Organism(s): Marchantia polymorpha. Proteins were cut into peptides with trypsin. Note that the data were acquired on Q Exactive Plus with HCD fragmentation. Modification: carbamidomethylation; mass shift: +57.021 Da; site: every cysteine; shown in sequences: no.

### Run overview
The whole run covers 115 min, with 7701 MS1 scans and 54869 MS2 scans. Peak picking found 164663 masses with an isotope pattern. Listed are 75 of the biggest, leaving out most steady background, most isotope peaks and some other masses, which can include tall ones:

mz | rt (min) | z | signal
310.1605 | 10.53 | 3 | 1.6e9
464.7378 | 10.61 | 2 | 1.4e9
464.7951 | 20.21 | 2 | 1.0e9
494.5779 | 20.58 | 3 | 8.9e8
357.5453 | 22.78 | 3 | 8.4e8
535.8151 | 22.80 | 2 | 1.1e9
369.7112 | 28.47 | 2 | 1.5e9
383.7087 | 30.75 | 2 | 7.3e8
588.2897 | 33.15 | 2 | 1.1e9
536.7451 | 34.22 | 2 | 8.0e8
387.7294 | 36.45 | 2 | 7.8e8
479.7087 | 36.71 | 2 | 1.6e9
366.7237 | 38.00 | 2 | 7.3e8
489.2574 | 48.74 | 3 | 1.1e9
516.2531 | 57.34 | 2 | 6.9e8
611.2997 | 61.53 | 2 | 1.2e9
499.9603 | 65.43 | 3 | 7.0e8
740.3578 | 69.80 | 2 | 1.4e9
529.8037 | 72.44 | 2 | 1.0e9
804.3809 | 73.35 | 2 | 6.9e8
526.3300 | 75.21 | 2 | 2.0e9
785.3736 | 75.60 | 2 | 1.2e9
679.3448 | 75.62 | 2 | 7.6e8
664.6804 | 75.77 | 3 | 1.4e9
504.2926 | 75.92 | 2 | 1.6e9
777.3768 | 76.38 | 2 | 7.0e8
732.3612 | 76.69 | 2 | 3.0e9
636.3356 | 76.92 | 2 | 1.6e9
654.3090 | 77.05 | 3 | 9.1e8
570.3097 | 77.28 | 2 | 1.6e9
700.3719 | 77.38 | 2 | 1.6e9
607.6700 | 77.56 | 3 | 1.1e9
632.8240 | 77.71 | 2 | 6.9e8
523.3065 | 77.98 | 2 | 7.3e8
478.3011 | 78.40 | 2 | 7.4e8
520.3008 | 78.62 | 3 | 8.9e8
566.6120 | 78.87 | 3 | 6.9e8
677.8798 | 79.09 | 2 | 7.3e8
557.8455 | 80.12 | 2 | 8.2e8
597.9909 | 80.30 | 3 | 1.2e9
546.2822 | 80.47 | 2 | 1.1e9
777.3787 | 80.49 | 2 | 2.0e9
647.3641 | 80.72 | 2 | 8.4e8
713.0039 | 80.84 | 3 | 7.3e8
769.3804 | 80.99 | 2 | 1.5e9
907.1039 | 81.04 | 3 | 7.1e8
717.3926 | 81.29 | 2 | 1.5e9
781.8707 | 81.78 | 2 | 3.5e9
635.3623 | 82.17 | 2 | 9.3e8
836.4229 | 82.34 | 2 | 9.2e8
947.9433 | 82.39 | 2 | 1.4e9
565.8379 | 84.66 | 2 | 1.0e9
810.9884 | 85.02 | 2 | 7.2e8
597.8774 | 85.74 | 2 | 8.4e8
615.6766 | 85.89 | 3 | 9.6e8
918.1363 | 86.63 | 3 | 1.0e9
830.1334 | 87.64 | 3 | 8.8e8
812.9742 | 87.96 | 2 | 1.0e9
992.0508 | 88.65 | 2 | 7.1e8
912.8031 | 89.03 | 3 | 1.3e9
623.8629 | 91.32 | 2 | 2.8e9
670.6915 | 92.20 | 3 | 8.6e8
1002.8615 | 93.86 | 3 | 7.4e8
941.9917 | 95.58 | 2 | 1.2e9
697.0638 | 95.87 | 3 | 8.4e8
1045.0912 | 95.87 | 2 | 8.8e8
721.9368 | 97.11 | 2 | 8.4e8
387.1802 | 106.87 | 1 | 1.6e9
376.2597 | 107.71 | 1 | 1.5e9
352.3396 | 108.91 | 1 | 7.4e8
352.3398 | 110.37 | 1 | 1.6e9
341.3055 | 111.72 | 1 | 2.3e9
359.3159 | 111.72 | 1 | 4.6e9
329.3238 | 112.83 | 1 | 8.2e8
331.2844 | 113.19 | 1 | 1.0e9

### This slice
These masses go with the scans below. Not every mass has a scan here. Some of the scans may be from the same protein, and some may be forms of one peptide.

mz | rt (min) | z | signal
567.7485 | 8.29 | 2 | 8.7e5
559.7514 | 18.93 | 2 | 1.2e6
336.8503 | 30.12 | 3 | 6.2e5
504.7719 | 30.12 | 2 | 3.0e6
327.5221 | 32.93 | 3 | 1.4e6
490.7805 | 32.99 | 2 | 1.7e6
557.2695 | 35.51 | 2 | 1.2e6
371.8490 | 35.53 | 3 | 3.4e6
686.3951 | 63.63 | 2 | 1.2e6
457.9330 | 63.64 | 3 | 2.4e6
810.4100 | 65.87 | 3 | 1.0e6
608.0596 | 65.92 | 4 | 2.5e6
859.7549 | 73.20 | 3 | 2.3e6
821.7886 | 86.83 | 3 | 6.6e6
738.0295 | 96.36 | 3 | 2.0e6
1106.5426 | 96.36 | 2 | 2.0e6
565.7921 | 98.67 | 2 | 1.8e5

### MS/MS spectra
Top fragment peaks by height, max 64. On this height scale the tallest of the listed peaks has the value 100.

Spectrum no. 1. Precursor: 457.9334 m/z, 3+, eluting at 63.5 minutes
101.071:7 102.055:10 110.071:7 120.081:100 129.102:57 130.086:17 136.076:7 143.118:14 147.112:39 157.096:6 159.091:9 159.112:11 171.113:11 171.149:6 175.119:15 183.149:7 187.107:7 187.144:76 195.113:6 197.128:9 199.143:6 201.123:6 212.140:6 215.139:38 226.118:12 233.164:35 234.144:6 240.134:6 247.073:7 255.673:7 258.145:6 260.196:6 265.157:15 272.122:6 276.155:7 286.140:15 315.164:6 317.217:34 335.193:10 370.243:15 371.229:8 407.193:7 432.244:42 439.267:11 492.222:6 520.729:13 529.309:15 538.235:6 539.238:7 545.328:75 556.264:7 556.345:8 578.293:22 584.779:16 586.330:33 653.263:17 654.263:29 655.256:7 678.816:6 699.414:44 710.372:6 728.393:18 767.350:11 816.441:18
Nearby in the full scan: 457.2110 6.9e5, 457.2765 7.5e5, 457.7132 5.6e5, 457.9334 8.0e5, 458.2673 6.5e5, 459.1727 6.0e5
Explained peaks: 101.071 immonium Q | 129.102 y1-H2O | 130.086 y1-NH3 | 147.112 y1 | 159.112 y3^2 | 260.196 y2 | 272.122 VDG internal | 286.140 IDG internal | 315.164 QSV internal | 317.217 y3 | 370.243 b3 | 432.244 y4 | 439.267 b4-H2O | 545.328 y5 | 556.345 b5 | 728.393 b7 | 816.441 y8
Likeliest peptide: KIQSVDGVIDGIK
How sure: firm, 99%
Lower-ranked matches: n/a
From: UDP-N-acetylglucosamine pyrophosphorylase (MARPO_0089s0037, A0A2R6WHS2)

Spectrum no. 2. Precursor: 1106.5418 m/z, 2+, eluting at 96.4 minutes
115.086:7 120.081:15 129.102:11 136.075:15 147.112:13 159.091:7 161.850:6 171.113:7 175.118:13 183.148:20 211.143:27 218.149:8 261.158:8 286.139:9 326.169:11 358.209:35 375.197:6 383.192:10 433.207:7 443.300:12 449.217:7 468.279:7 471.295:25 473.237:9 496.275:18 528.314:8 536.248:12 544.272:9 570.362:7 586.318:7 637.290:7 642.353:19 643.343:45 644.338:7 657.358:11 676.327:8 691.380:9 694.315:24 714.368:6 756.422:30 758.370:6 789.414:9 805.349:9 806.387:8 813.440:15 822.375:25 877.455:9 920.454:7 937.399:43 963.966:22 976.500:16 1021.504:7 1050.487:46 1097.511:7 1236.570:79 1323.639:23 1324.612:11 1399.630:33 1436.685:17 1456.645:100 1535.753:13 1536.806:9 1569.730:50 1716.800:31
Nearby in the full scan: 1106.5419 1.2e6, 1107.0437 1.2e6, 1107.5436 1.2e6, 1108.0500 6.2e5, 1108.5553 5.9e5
Explained peaks: 120.081 immonium F | 129.102 y1-H2O | 136.075 immonium Y | 147.112 y1 | 159.091 immonium W | 171.113 b2 | 183.148 PL-CO internal | 211.143 PL internal | 218.149 y2 | 261.158 LF internal | 286.139 b3 | 326.169 DPL internal | 358.209 PLF internal | 383.192 b4 | 449.217 y4 | 468.279 a5 | 471.295 PLFL internal | 473.237 DPLF internal | 496.275 b5 | 528.314 PLFLG internal | 536.248 y5 | 637.290 y6 | 643.343 b6 | 691.380 PLFLGY internal | 694.315 y7 | 756.422 b7 | 805.349 y8-NH3 | 813.440 b8 | 822.375 y8 | 937.399 y9 | 963.966 y17^2 | 976.500 b9 | 1050.487 y10 | 1236.570 y11 | 1399.630 y12 | 1456.645 y13 | 1569.730 y14 | 1716.800 y15
Likeliest peptide: VADPLFLGYWIDQGTSCAAK
How sure: firm, 99%
Lower-ranked matches: n/a
From: UDP-N-acetylglucosamine pyrophosphorylase (MARPO_0089s0037, A0A2R6WHS2)

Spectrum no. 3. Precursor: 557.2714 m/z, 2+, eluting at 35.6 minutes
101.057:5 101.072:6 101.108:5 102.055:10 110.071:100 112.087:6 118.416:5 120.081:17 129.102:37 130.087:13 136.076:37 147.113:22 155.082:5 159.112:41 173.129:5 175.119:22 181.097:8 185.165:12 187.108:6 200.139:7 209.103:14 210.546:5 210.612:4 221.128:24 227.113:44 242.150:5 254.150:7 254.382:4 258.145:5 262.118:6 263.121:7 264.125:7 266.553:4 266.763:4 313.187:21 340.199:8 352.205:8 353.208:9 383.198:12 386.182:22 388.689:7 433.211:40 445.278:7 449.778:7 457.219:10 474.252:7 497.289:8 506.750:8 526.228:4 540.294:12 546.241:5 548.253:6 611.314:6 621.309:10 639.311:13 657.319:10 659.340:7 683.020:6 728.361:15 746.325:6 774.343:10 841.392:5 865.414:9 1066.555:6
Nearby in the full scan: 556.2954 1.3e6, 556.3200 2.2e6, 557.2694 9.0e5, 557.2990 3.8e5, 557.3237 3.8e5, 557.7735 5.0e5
Explained peaks: 102.055 immonium E | 110.071 immonium H | 120.081 immonium F | 209.103 y2-H2O | 221.128 a2 | 227.113 y2 | 340.199 y3 | 386.182 b3 | 433.211 y8^2 | 457.219 b4 | 506.750 y9^2 | 639.311 y6-H2O | 657.319 y6 | 728.361 y7 | 774.343 b7 | 865.414 y8
Likeliest peptide: TFHASTEIHA
How sure: firm, 99%
Lower-ranked matches: n/a
From: UDP-N-acetylglucosamine pyrophosphorylase (MARPO_0089s0037, A0A2R6WHS2)

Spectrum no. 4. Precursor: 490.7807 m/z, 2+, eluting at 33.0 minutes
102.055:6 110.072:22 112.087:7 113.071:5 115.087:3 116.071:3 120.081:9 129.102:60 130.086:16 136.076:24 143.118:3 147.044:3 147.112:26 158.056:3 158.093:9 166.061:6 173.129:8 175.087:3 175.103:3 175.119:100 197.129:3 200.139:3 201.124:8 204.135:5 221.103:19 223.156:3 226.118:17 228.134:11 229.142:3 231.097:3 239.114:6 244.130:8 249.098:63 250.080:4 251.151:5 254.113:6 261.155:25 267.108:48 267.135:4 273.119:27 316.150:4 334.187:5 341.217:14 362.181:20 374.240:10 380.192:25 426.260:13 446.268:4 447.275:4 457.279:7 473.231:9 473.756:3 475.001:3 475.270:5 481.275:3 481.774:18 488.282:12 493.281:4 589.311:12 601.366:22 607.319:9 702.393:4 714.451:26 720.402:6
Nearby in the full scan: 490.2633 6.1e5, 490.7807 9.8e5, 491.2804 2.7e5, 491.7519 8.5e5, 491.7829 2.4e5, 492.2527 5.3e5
Explained peaks: 102.055 a1 | 110.072 immonium H | 129.102 y1-H2O | 130.086 y1-NH3 | 147.112 y1 | 200.139 LN-CO internal | 223.156 HI-CO internal | 228.134 LN internal | 239.114 a2 | 244.130 y2-NH3 | 249.098 b2-H2O | 251.151 HI internal | 261.155 y2 | 267.108 b2 | 341.217 ILN internal | 362.181 b3-H2O | 374.240 y3 | 380.192 b3 | 426.260 y7^2 | 475.270 b4-H2O | 481.774 precursor-H2O^2 | 488.282 y4 | 493.281 b4 | 589.311 b5-H2O | 601.366 y5 | 607.319 b5 | 702.393 b6-H2O | 714.451 y6 | 720.402 b6
Likeliest peptide: EHILNINK
How sure: firm, 99%
Lower-ranked matches: n/a
From: FAD-binding PCMH-type domain-containing protein (MARPO_0077s0021, A0A2R6WLG8)

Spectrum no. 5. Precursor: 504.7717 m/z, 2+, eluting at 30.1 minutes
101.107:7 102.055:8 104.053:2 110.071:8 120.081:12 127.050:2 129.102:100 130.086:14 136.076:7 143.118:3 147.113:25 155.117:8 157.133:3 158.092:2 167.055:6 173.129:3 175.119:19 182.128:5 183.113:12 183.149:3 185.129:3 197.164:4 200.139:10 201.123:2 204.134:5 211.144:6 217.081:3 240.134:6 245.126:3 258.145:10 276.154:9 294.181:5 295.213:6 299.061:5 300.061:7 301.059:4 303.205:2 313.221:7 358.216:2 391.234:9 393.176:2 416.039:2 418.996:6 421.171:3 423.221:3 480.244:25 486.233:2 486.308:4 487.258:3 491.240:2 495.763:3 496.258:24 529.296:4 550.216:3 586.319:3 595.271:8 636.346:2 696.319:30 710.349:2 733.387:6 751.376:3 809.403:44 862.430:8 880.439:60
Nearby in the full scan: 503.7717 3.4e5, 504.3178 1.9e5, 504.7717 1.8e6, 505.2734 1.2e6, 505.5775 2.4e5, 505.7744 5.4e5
Explained peaks: 101.107 a1 | 102.055 immonium E | 120.081 immonium F | 129.102 y1-H2O | 130.086 y1-NH3 | 147.113 y1 | 157.133 AI-CO internal | 182.128 b2-H2O | 183.113 b2-NH3 | 185.129 AI internal | 200.139 b2 | 217.081 TD internal | 258.145 y2-H2O | 276.154 y2 | 295.213 b3-H2O | 313.221 b3 | 421.171 TDGF internal | 423.221 y3 | 480.244 y4 | 495.763 precursor-H2O^2 | 496.258 precursor-NH3^2 | 529.296 b5 | 586.319 b6 | 595.271 y5 | 696.319 y6 | 733.387 b7 | 809.403 y7 | 862.430 b8 | 880.439 y8
Likeliest peptide: KAITDGFEK
How sure: firm, 99%
Lower-ranked matches: n/a
From: FAD-binding PCMH-type domain-containing protein (MARPO_0077s0021, A0A2R6WLG8)

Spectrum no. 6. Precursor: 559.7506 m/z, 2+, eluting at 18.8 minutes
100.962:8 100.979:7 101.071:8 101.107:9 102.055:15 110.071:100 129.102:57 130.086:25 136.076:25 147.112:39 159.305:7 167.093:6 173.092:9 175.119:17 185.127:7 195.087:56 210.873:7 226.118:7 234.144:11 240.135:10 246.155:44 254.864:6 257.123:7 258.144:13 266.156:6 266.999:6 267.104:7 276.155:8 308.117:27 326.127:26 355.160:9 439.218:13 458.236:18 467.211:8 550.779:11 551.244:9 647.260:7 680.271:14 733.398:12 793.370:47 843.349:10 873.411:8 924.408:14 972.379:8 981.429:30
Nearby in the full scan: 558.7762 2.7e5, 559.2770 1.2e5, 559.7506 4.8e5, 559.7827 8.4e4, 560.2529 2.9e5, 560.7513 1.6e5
Explained peaks: 101.071 immonium Q | 101.107 immonium K | 102.055 immonium E | 110.071 immonium H | 129.102 y1-H2O | 130.086 y1-NH3 | 136.076 immonium Y | 147.112 y1 | 167.093 a2 | 195.087 b2 | 226.118 PQ internal | 258.144 y2-H2O | 276.155 y2 | 308.117 b3-H2O | 326.127 b3 | 355.160 PQE internal | 439.218 y3 | 551.244 b5 | 793.370 y6 | 843.349 b7 | 924.408 y7 | 972.379 b8 | 981.429 y8
Likeliest peptide: HGMPQEYEK
How sure: firm, 99%
Lower-ranked matches: n/a
From: Uncharacterized protein (AXG93_3857s1220, A0A176W3A4)

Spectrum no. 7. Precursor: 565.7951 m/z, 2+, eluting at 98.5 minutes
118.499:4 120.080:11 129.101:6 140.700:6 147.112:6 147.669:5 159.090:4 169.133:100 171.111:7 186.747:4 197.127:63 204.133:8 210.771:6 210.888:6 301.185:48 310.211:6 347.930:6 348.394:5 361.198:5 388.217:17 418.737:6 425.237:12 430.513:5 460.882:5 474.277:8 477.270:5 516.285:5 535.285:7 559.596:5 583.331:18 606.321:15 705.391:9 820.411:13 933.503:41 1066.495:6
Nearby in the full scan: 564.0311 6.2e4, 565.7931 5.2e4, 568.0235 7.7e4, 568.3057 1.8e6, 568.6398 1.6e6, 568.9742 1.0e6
Explained peaks: none
Likeliest peptide: no reliable match

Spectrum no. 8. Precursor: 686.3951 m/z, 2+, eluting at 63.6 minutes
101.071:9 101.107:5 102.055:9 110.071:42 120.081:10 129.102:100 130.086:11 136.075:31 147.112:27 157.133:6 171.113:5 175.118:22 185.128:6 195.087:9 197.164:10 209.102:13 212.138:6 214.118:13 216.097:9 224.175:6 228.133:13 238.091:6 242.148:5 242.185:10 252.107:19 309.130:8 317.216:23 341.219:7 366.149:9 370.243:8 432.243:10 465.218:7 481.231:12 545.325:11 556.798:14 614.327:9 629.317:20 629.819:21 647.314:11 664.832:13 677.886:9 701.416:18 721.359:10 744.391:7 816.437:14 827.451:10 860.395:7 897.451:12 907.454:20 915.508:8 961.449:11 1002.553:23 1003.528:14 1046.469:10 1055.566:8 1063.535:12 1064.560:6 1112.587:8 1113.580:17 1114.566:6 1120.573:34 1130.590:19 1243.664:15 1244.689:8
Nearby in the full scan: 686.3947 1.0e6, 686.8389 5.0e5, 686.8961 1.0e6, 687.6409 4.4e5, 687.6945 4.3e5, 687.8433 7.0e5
The same neutral mass as scan 1, at another charge and at about the same time. Recurring here: scan 1's b3, y1, y3, y4, y5 and y8.
Explained peaks: 101.071 immonium Q | 101.107 a1 | 129.102 y1-H2O | 130.086 y1-NH3 | 147.112 y1 | 224.175 b2-H2O | 242.185 b2 | 317.216 y3 | 370.243 b3 | 432.243 y4 | 545.325 y5 | 556.798 b11^2 | 677.886 precursor-NH3^2 | 701.416 y7 | 816.437 y8 | 827.451 b8 | 915.508 y9 | 1002.553 y10 | 1055.566 b10 | 1112.587 b11 | 1113.580 y11-NH3 | 1130.590 y11 | 1243.664 y12
Likeliest peptide: KIQSVDGVIDGIK
How sure: firm, 99%
Lower-ranked matches: n/a
From: UDP-N-acetylglucosamine pyrophosphorylase (MARPO_0089s0037, A0A2R6WHS2)

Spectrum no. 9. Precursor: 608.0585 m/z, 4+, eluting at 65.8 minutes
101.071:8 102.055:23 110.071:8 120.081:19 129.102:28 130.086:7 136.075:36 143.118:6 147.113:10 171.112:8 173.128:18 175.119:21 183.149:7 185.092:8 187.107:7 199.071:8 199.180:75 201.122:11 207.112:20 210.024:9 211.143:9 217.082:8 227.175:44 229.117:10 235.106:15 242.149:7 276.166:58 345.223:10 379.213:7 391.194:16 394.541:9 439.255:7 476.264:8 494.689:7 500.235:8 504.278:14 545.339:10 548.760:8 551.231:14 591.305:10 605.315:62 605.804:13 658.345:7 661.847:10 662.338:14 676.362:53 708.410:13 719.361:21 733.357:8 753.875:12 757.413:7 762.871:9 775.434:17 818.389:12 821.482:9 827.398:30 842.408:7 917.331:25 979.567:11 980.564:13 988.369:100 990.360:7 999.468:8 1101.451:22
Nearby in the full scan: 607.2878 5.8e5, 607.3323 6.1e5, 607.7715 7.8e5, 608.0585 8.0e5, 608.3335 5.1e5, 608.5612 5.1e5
Explained peaks: 101.071 immonium Q | 102.055 immonium E | 120.081 b2-H2O^2 | 175.119 y1 | 276.166 y2 | 379.213 y7-H2O^2 | 391.194 y3 | 439.255 PILD internal | 500.235 b8^2 | 504.278 y4 | 548.760 b9^2 | 658.345 y6-H2O | 661.847 b11^2 | 676.362 y6 | 719.361 b12^2 | 753.875 b13-H2O^2 | 757.413 y7-H2O | 762.871 b13^2 | 775.434 y7 | 818.389 b14-H2O^2 | 827.398 b14^2 | 999.468 b8
Likeliest peptide: KQDKPNCQPILDSEVATLDTR via the M+1 peak
How sure: firm, 99%
Lower-ranked matches: n/a
From: UDP-N-acetylglucosamine pyrophosphorylase (MARPO_0089s0037, A0A2R6WHS2)

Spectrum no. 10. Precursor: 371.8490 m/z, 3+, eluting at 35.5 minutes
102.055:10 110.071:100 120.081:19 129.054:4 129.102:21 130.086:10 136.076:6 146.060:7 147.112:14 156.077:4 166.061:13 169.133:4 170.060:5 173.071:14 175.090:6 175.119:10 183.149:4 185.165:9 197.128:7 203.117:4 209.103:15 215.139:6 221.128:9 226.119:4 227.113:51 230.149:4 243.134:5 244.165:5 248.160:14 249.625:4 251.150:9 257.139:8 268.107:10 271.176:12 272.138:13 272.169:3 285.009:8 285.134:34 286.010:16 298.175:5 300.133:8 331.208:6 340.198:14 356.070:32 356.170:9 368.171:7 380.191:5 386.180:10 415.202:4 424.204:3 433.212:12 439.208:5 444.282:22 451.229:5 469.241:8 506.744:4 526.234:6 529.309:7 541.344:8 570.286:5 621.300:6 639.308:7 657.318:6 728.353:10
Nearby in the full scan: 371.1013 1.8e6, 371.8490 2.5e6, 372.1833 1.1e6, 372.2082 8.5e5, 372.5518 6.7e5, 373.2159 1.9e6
The same neutral mass as scan 3, at another charge and at about the same time. Shared peaks include that scan's b3, y2, y3, y6, y7, y8^2 and y9^2.
Explained peaks: 102.055 immonium E | 110.071 immonium H | 120.081 immonium F | 209.103 y2-H2O | 221.128 a2 | 226.119 y4-H2O^2 | 227.113 y2 | 340.198 y3 | 356.170 FHA internal | 368.171 b3-H2O | 380.191 EIH internal | 386.180 b3 | 424.204 y8-H2O^2 | 433.212 y8^2 | 439.208 b4-H2O | 451.229 y4-H2O | 469.241 y4 | 506.744 y9^2 | 526.234 b5-H2O | 570.286 y5 | 639.308 y6-H2O | 657.318 y6 | 728.353 y7
Likeliest peptide: TFHASTEIHA
How sure: firm, 99%
Lower-ranked matches: n/a
From: UDP-N-acetylglucosamine pyrophosphorylase (MARPO_0089s0037, A0A2R6WHS2)

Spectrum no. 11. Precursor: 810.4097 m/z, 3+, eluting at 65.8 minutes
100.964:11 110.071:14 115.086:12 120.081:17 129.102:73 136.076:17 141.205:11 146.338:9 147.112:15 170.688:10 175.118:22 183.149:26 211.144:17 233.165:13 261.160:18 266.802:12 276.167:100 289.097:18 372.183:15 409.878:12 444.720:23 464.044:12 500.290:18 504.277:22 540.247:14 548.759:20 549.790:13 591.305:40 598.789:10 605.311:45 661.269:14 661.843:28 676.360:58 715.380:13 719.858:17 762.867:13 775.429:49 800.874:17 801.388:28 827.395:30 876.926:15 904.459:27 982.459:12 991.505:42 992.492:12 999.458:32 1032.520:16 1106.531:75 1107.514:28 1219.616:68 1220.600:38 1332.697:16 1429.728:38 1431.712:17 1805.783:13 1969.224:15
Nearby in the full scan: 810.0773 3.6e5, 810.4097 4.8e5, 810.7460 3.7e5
Explained peaks: 120.081 b2-H2O^2 | 175.118 y1 | 183.149 PI-CO internal | 211.144 PI internal | 276.167 y2 | 289.097 CQ internal | 372.183 b3 | 500.290 b4 | 504.277 y4 | 540.247 b9-NH3^2 | 548.759 b9^2 | 605.311 b10^2 | 661.843 b11^2 | 676.360 y6 | 715.380 y13^2 | 762.867 b13^2 | 775.429 y7 | 827.395 b14^2 | 876.926 b15^2 | 904.459 y8 | 982.459 b8-NH3 | 991.505 y9 | 999.458 b8 | 1106.531 y10 | 1219.616 y11 | 1332.697 y12 | 1429.728 y13
Likeliest peptide: KQDKPNCQPILDSEVATLDTR via the M+1 peak
How sure: firm, 99%
Lower-ranked matches: n/a
From: UDP-N-acetylglucosamine pyrophosphorylase (MARPO_0089s0037, A0A2R6WHS2)

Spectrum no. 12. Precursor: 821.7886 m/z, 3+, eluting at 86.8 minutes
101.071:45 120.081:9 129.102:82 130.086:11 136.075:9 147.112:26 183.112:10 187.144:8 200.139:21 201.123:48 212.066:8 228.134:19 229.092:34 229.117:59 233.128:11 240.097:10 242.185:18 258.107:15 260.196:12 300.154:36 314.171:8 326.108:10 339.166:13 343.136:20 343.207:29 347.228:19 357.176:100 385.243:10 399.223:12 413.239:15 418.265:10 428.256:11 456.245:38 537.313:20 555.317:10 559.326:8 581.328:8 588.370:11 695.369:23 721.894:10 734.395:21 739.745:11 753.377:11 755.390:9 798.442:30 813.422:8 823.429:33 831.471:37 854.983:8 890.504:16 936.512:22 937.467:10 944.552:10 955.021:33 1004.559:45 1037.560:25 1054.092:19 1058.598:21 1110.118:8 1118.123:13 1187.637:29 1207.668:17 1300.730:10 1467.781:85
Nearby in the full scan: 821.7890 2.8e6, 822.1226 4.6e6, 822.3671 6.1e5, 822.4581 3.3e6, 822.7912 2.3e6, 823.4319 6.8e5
Explained peaks: 101.071 immonium Q | 129.102 y1-H2O | 130.086 y1-NH3 | 136.075 immonium Y | 147.112 y1 | 200.139 QV-CO internal | 201.123 a2 | 228.134 QV internal | 229.117 b2 | 240.097 EQ-H2O internal | 242.185 y2-H2O | 258.107 EQ internal | 260.196 y2 | 300.154 VEA internal | 314.171 EAL internal | 339.166 b3-H2O | 347.228 y3 | 357.176 b3 | 385.243 GLTL internal | 399.223 VVEA internal | 413.239 VEAL internal | 418.265 y4 | 456.245 b4 | 555.317 b5 | 581.328 y5 | 695.369 y6 | 734.395 y13^2 | 755.390 b7 | 798.442 y14^2 | 823.429 y7 | 854.983 y15^2 | 890.504 y16^2 | 936.512 y8 | 955.021 y17^2 | 1004.559 y18^2 | 1037.560 y9 | 1054.092 y19^2 | 1118.123 y20^2 | 1207.668 y11 | 1467.781 y13
Likeliest peptide: VEQVVEALKPYGLTLQNYASIK
How sure: firm, 99%
Lower-ranked matches: n/a
From: FAD-binding PCMH-type domain-containing protein (MARPO_0077s0021, A0A2R6WLG8)
Probable co-eluting peptide: NNNLENLGWTNLIK [z=2] - 229.092 b2 | 343.136 b3 | 588.370 y5 | 831.471 y7 | 944.552 y8 | 1058.598 y9 | 1187.637 y10 | 1300.730 y11

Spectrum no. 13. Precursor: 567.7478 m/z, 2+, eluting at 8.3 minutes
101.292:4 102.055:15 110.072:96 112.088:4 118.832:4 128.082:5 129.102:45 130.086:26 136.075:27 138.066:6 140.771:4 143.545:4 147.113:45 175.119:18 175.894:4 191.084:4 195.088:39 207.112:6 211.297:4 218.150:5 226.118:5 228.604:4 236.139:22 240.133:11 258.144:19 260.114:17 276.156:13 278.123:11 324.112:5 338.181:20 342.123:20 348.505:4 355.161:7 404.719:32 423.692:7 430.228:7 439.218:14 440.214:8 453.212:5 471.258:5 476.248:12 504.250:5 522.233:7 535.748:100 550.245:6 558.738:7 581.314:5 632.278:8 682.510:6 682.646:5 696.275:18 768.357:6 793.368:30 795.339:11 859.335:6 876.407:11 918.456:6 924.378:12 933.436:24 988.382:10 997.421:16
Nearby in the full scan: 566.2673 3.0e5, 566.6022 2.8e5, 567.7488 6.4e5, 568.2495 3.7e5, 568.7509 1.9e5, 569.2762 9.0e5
Against scan 6, this peptide measures about 15.99 Da heavier. Shared peaks include scan 6's b2, y1, y2, y3 and y6. Moved by the same mass: scan 6's b3 to 342.123, b7 to 859.335, b8 to 988.382, y8 to 997.421.
Explained peaks: 102.055 immonium E | 110.072 immonium H | 129.102 y1-H2O | 130.086 y1-NH3 | 136.075 immonium Y | 147.113 y1 | 195.088 b2 | 226.118 PQ internal | 258.144 y2-H2O | 276.156 y2 | 278.123 b3-CH4SO | 324.112 b3-H2O | 342.123 b3 | 355.161 PQE internal | 439.218 y3 | 535.748 precursor-CH4SO^2 | 550.245 y4-H2O | 558.738 precursor-H2O^2 | 632.278 b6-CH4SO | 696.275 b6 | 793.368 y6 | 795.339 b7-CH4SO | 859.335 b7 | 876.407 y7-CH4SO | 924.378 b8-CH4SO | 933.436 y8-CH4SO | 988.382 b8 | 997.421 y8
Likeliest peptide: HGM[+15.9949]PQEYEK
How sure: firm, 99%
Lower-ranked matches: n/a
From: Uncharacterized protein (AXG93_3857s1220, A0A176W3A4)

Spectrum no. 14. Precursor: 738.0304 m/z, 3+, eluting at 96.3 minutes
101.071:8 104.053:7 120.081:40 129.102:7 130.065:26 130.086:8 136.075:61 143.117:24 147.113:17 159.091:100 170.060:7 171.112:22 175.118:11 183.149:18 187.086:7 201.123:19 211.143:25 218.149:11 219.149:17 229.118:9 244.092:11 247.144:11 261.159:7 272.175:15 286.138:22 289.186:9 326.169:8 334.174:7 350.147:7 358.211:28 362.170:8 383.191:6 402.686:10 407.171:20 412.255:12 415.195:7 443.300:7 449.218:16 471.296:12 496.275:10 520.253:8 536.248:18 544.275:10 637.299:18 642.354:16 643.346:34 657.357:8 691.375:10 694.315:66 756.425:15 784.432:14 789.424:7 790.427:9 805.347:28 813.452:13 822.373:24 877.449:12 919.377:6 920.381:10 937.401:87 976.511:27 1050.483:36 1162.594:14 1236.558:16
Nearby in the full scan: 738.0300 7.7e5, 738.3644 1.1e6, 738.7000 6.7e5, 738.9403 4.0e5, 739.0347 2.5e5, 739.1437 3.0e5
Same neutral mass as scan 2, at another charge and at about the same time. The peaks in common include that scan's y4, y5, y6, y7, y8, y9, y10 and y11.
Explained peaks: 101.071 immonium Q | 120.081 immonium F | 129.102 y1-H2O | 130.086 y1-NH3 | 136.075 immonium Y | 143.117 a2 | 147.113 y1 | 159.091 immonium W | 171.112 b2 | 183.149 PL-CO internal | 201.123 y2-NH3 | 211.143 PL internal | 218.149 y2 | 229.118 ID internal | 244.092 DQ internal | 261.159 LF internal | 286.138 b3 | 289.186 y3 | 326.169 DPL internal | 334.174 LGY internal | 350.147 YW internal | 358.211 PLF internal | 383.191 b4 | 402.686 y8-H2O^2 | 407.171 GYW internal | 415.195 WID internal | 449.218 y4 | 471.296 PLFL internal | 496.275 b5 | 520.253 LGYW internal | 536.248 y5 | 637.299 y6 | 643.346 b6 | 691.375 PLFLGY internal | 694.315 y7 | 756.425 b7 | 805.347 y8-NH3 | 813.452 b8 | 822.373 y8 | 920.381 y9-NH3 | 937.401 y9 | 976.511 b9 | 1050.483 y10 | 1162.594 b10 | 1236.558 y11
Likeliest peptide: VADPLFLGYWIDQGTSCAAK
How sure: firm, 99%
Lower-ranked matches: n/a
From: UDP-N-acetylglucosamine pyrophosphorylase (MARPO_0089s0037, A0A2R6WHS2)

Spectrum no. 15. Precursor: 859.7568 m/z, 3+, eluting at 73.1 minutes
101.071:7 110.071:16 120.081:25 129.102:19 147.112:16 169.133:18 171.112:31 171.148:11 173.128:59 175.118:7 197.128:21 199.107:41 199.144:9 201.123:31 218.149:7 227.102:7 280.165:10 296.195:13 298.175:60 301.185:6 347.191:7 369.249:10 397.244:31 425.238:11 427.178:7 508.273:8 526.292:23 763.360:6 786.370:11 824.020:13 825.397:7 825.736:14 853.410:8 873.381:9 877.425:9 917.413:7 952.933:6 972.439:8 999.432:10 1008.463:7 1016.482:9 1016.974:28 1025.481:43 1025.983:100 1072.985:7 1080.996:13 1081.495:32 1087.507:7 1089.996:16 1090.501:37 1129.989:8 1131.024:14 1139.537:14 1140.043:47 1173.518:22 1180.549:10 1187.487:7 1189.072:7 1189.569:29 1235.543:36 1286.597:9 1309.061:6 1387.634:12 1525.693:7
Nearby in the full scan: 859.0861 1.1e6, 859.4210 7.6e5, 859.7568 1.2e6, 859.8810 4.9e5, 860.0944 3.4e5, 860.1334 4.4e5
Explained peaks: 110.071 immonium H | 129.102 y1-H2O | 147.112 y1 | 169.133 PV-CO internal | 171.112 a2 | 171.148 VV-CO internal | 197.128 PV internal | 199.107 b2 | 199.144 VV internal | 201.123 y2-NH3 | 218.149 y2 | 227.102 EP internal | 280.165 b3-H2O | 296.195 PVV internal | 298.175 b3 | 347.191 y3 | 369.249 a4 | 397.244 b4 | 425.238 PVVE internal | 427.178 EPAE internal | 508.273 b5-H2O | 786.370 y7 | 825.397 y22^3 | 825.736 y22^3 13C | 853.410 precursor-NH3^3 | 972.439 y8 | 1016.482 y18-H2O^2 | 1016.974 y18-NH3^2 | 1025.481 y18^2 | 1025.983 y18^2 13C | 1080.996 y19-H2O^2 | 1081.495 y19-NH3^2 | 1089.996 y19^2 | 1090.501 y19^2 13C | 1131.024 y20-NH3^2 | 1139.537 y20^2 | 1140.043 y20^2 13C | 1173.518 y10 | 1180.549 y21-NH3^2 | 1189.072 y21^2 | 1189.569 y21^2 13C | 1286.597 y11
Likeliest peptide: TPVVEPAEEVHTISNWSNTHEAK via the M+2 peak
How sure: firm, 99%
Lower-ranked matches: n/a
From: FAD-binding PCMH-type domain-containing protein (MARPO_0077s0021, A0A2R6WLG8)

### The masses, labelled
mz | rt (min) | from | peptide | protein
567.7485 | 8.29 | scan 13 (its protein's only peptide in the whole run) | HGM[+15.9949]PQEYEK | Uncharacterized protein (A0A176W3A4) (rests on one peptide)
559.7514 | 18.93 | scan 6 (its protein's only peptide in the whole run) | HGMPQEYEK | Uncharacterized protein (A0A176W3A4) (rests on one peptide)
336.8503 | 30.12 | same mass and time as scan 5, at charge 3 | KAITDGFEK | FAD-binding PCMH-type domain-containing protein (A0A2R6WLG8)
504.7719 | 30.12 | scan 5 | KAITDGFEK | FAD-binding PCMH-type domain-containing protein (A0A2R6WLG8)
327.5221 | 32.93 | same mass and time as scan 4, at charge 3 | EHILNINK | FAD-binding PCMH-type domain-containing protein (A0A2R6WLG8)
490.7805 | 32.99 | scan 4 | EHILNINK | FAD-binding PCMH-type domain-containing protein (A0A2R6WLG8)
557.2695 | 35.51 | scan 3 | TFHASTEIHA | UDP-N-acetylglucosamine pyrophosphorylase (A0A2R6WHS2)
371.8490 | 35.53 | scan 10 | TFHASTEIHA | UDP-N-acetylglucosamine pyrophosphorylase (A0A2R6WHS2)
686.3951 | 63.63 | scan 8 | KIQSVDGVIDGIK | UDP-N-acetylglucosamine pyrophosphorylase (A0A2R6WHS2)
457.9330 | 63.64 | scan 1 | KIQSVDGVIDGIK | UDP-N-acetylglucosamine pyrophosphorylase (A0A2R6WHS2)
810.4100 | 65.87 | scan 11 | KQDKPNCQPILDSEVATLDTR via the M+1 peak | UDP-N-acetylglucosamine pyrophosphorylase (A0A2R6WHS2)
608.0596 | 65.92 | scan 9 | KQDKPNCQPILDSEVATLDTR via the M+1 peak | UDP-N-acetylglucosamine pyrophosphorylase (A0A2R6WHS2)
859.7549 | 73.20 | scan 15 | TPVVEPAEEVHTISNWSNTHEAK via the M+2 peak | FAD-binding PCMH-type domain-containing protein (A0A2R6WLG8)
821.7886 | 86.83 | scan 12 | VEQVVEALKPYGLTLQNYASIK | FAD-binding PCMH-type domain-containing protein (A0A2R6WLG8)
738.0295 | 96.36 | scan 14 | VADPLFLGYWIDQGTSCAAK | UDP-N-acetylglucosamine pyrophosphorylase (A0A2R6WHS2)
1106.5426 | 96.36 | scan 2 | VADPLFLGYWIDQGTSCAAK | UDP-N-acetylglucosamine pyrophosphorylase (A0A2R6WHS2)
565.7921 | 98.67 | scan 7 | unlabelled | -

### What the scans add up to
- Scans 1, 2, 3, 8, 9, 10, 11 and 14: 4 peptides of UDP-N-acetylglucosamine pyrophosphorylase (MARPO_0089s0037, A0A2R6WHS2). These scans cover residues 65-85, 264-283, 365-377 and 471-480 of its 480 residues.
- Scans 4, 5, 12 and 15: 4 peptides of FAD-binding PCMH-type domain-containing protein (MARPO_0077s0021, A0A2R6WLG8). These scans cover residues 133-155, 228-249, 467-474 and 586-594 of its 665 residues.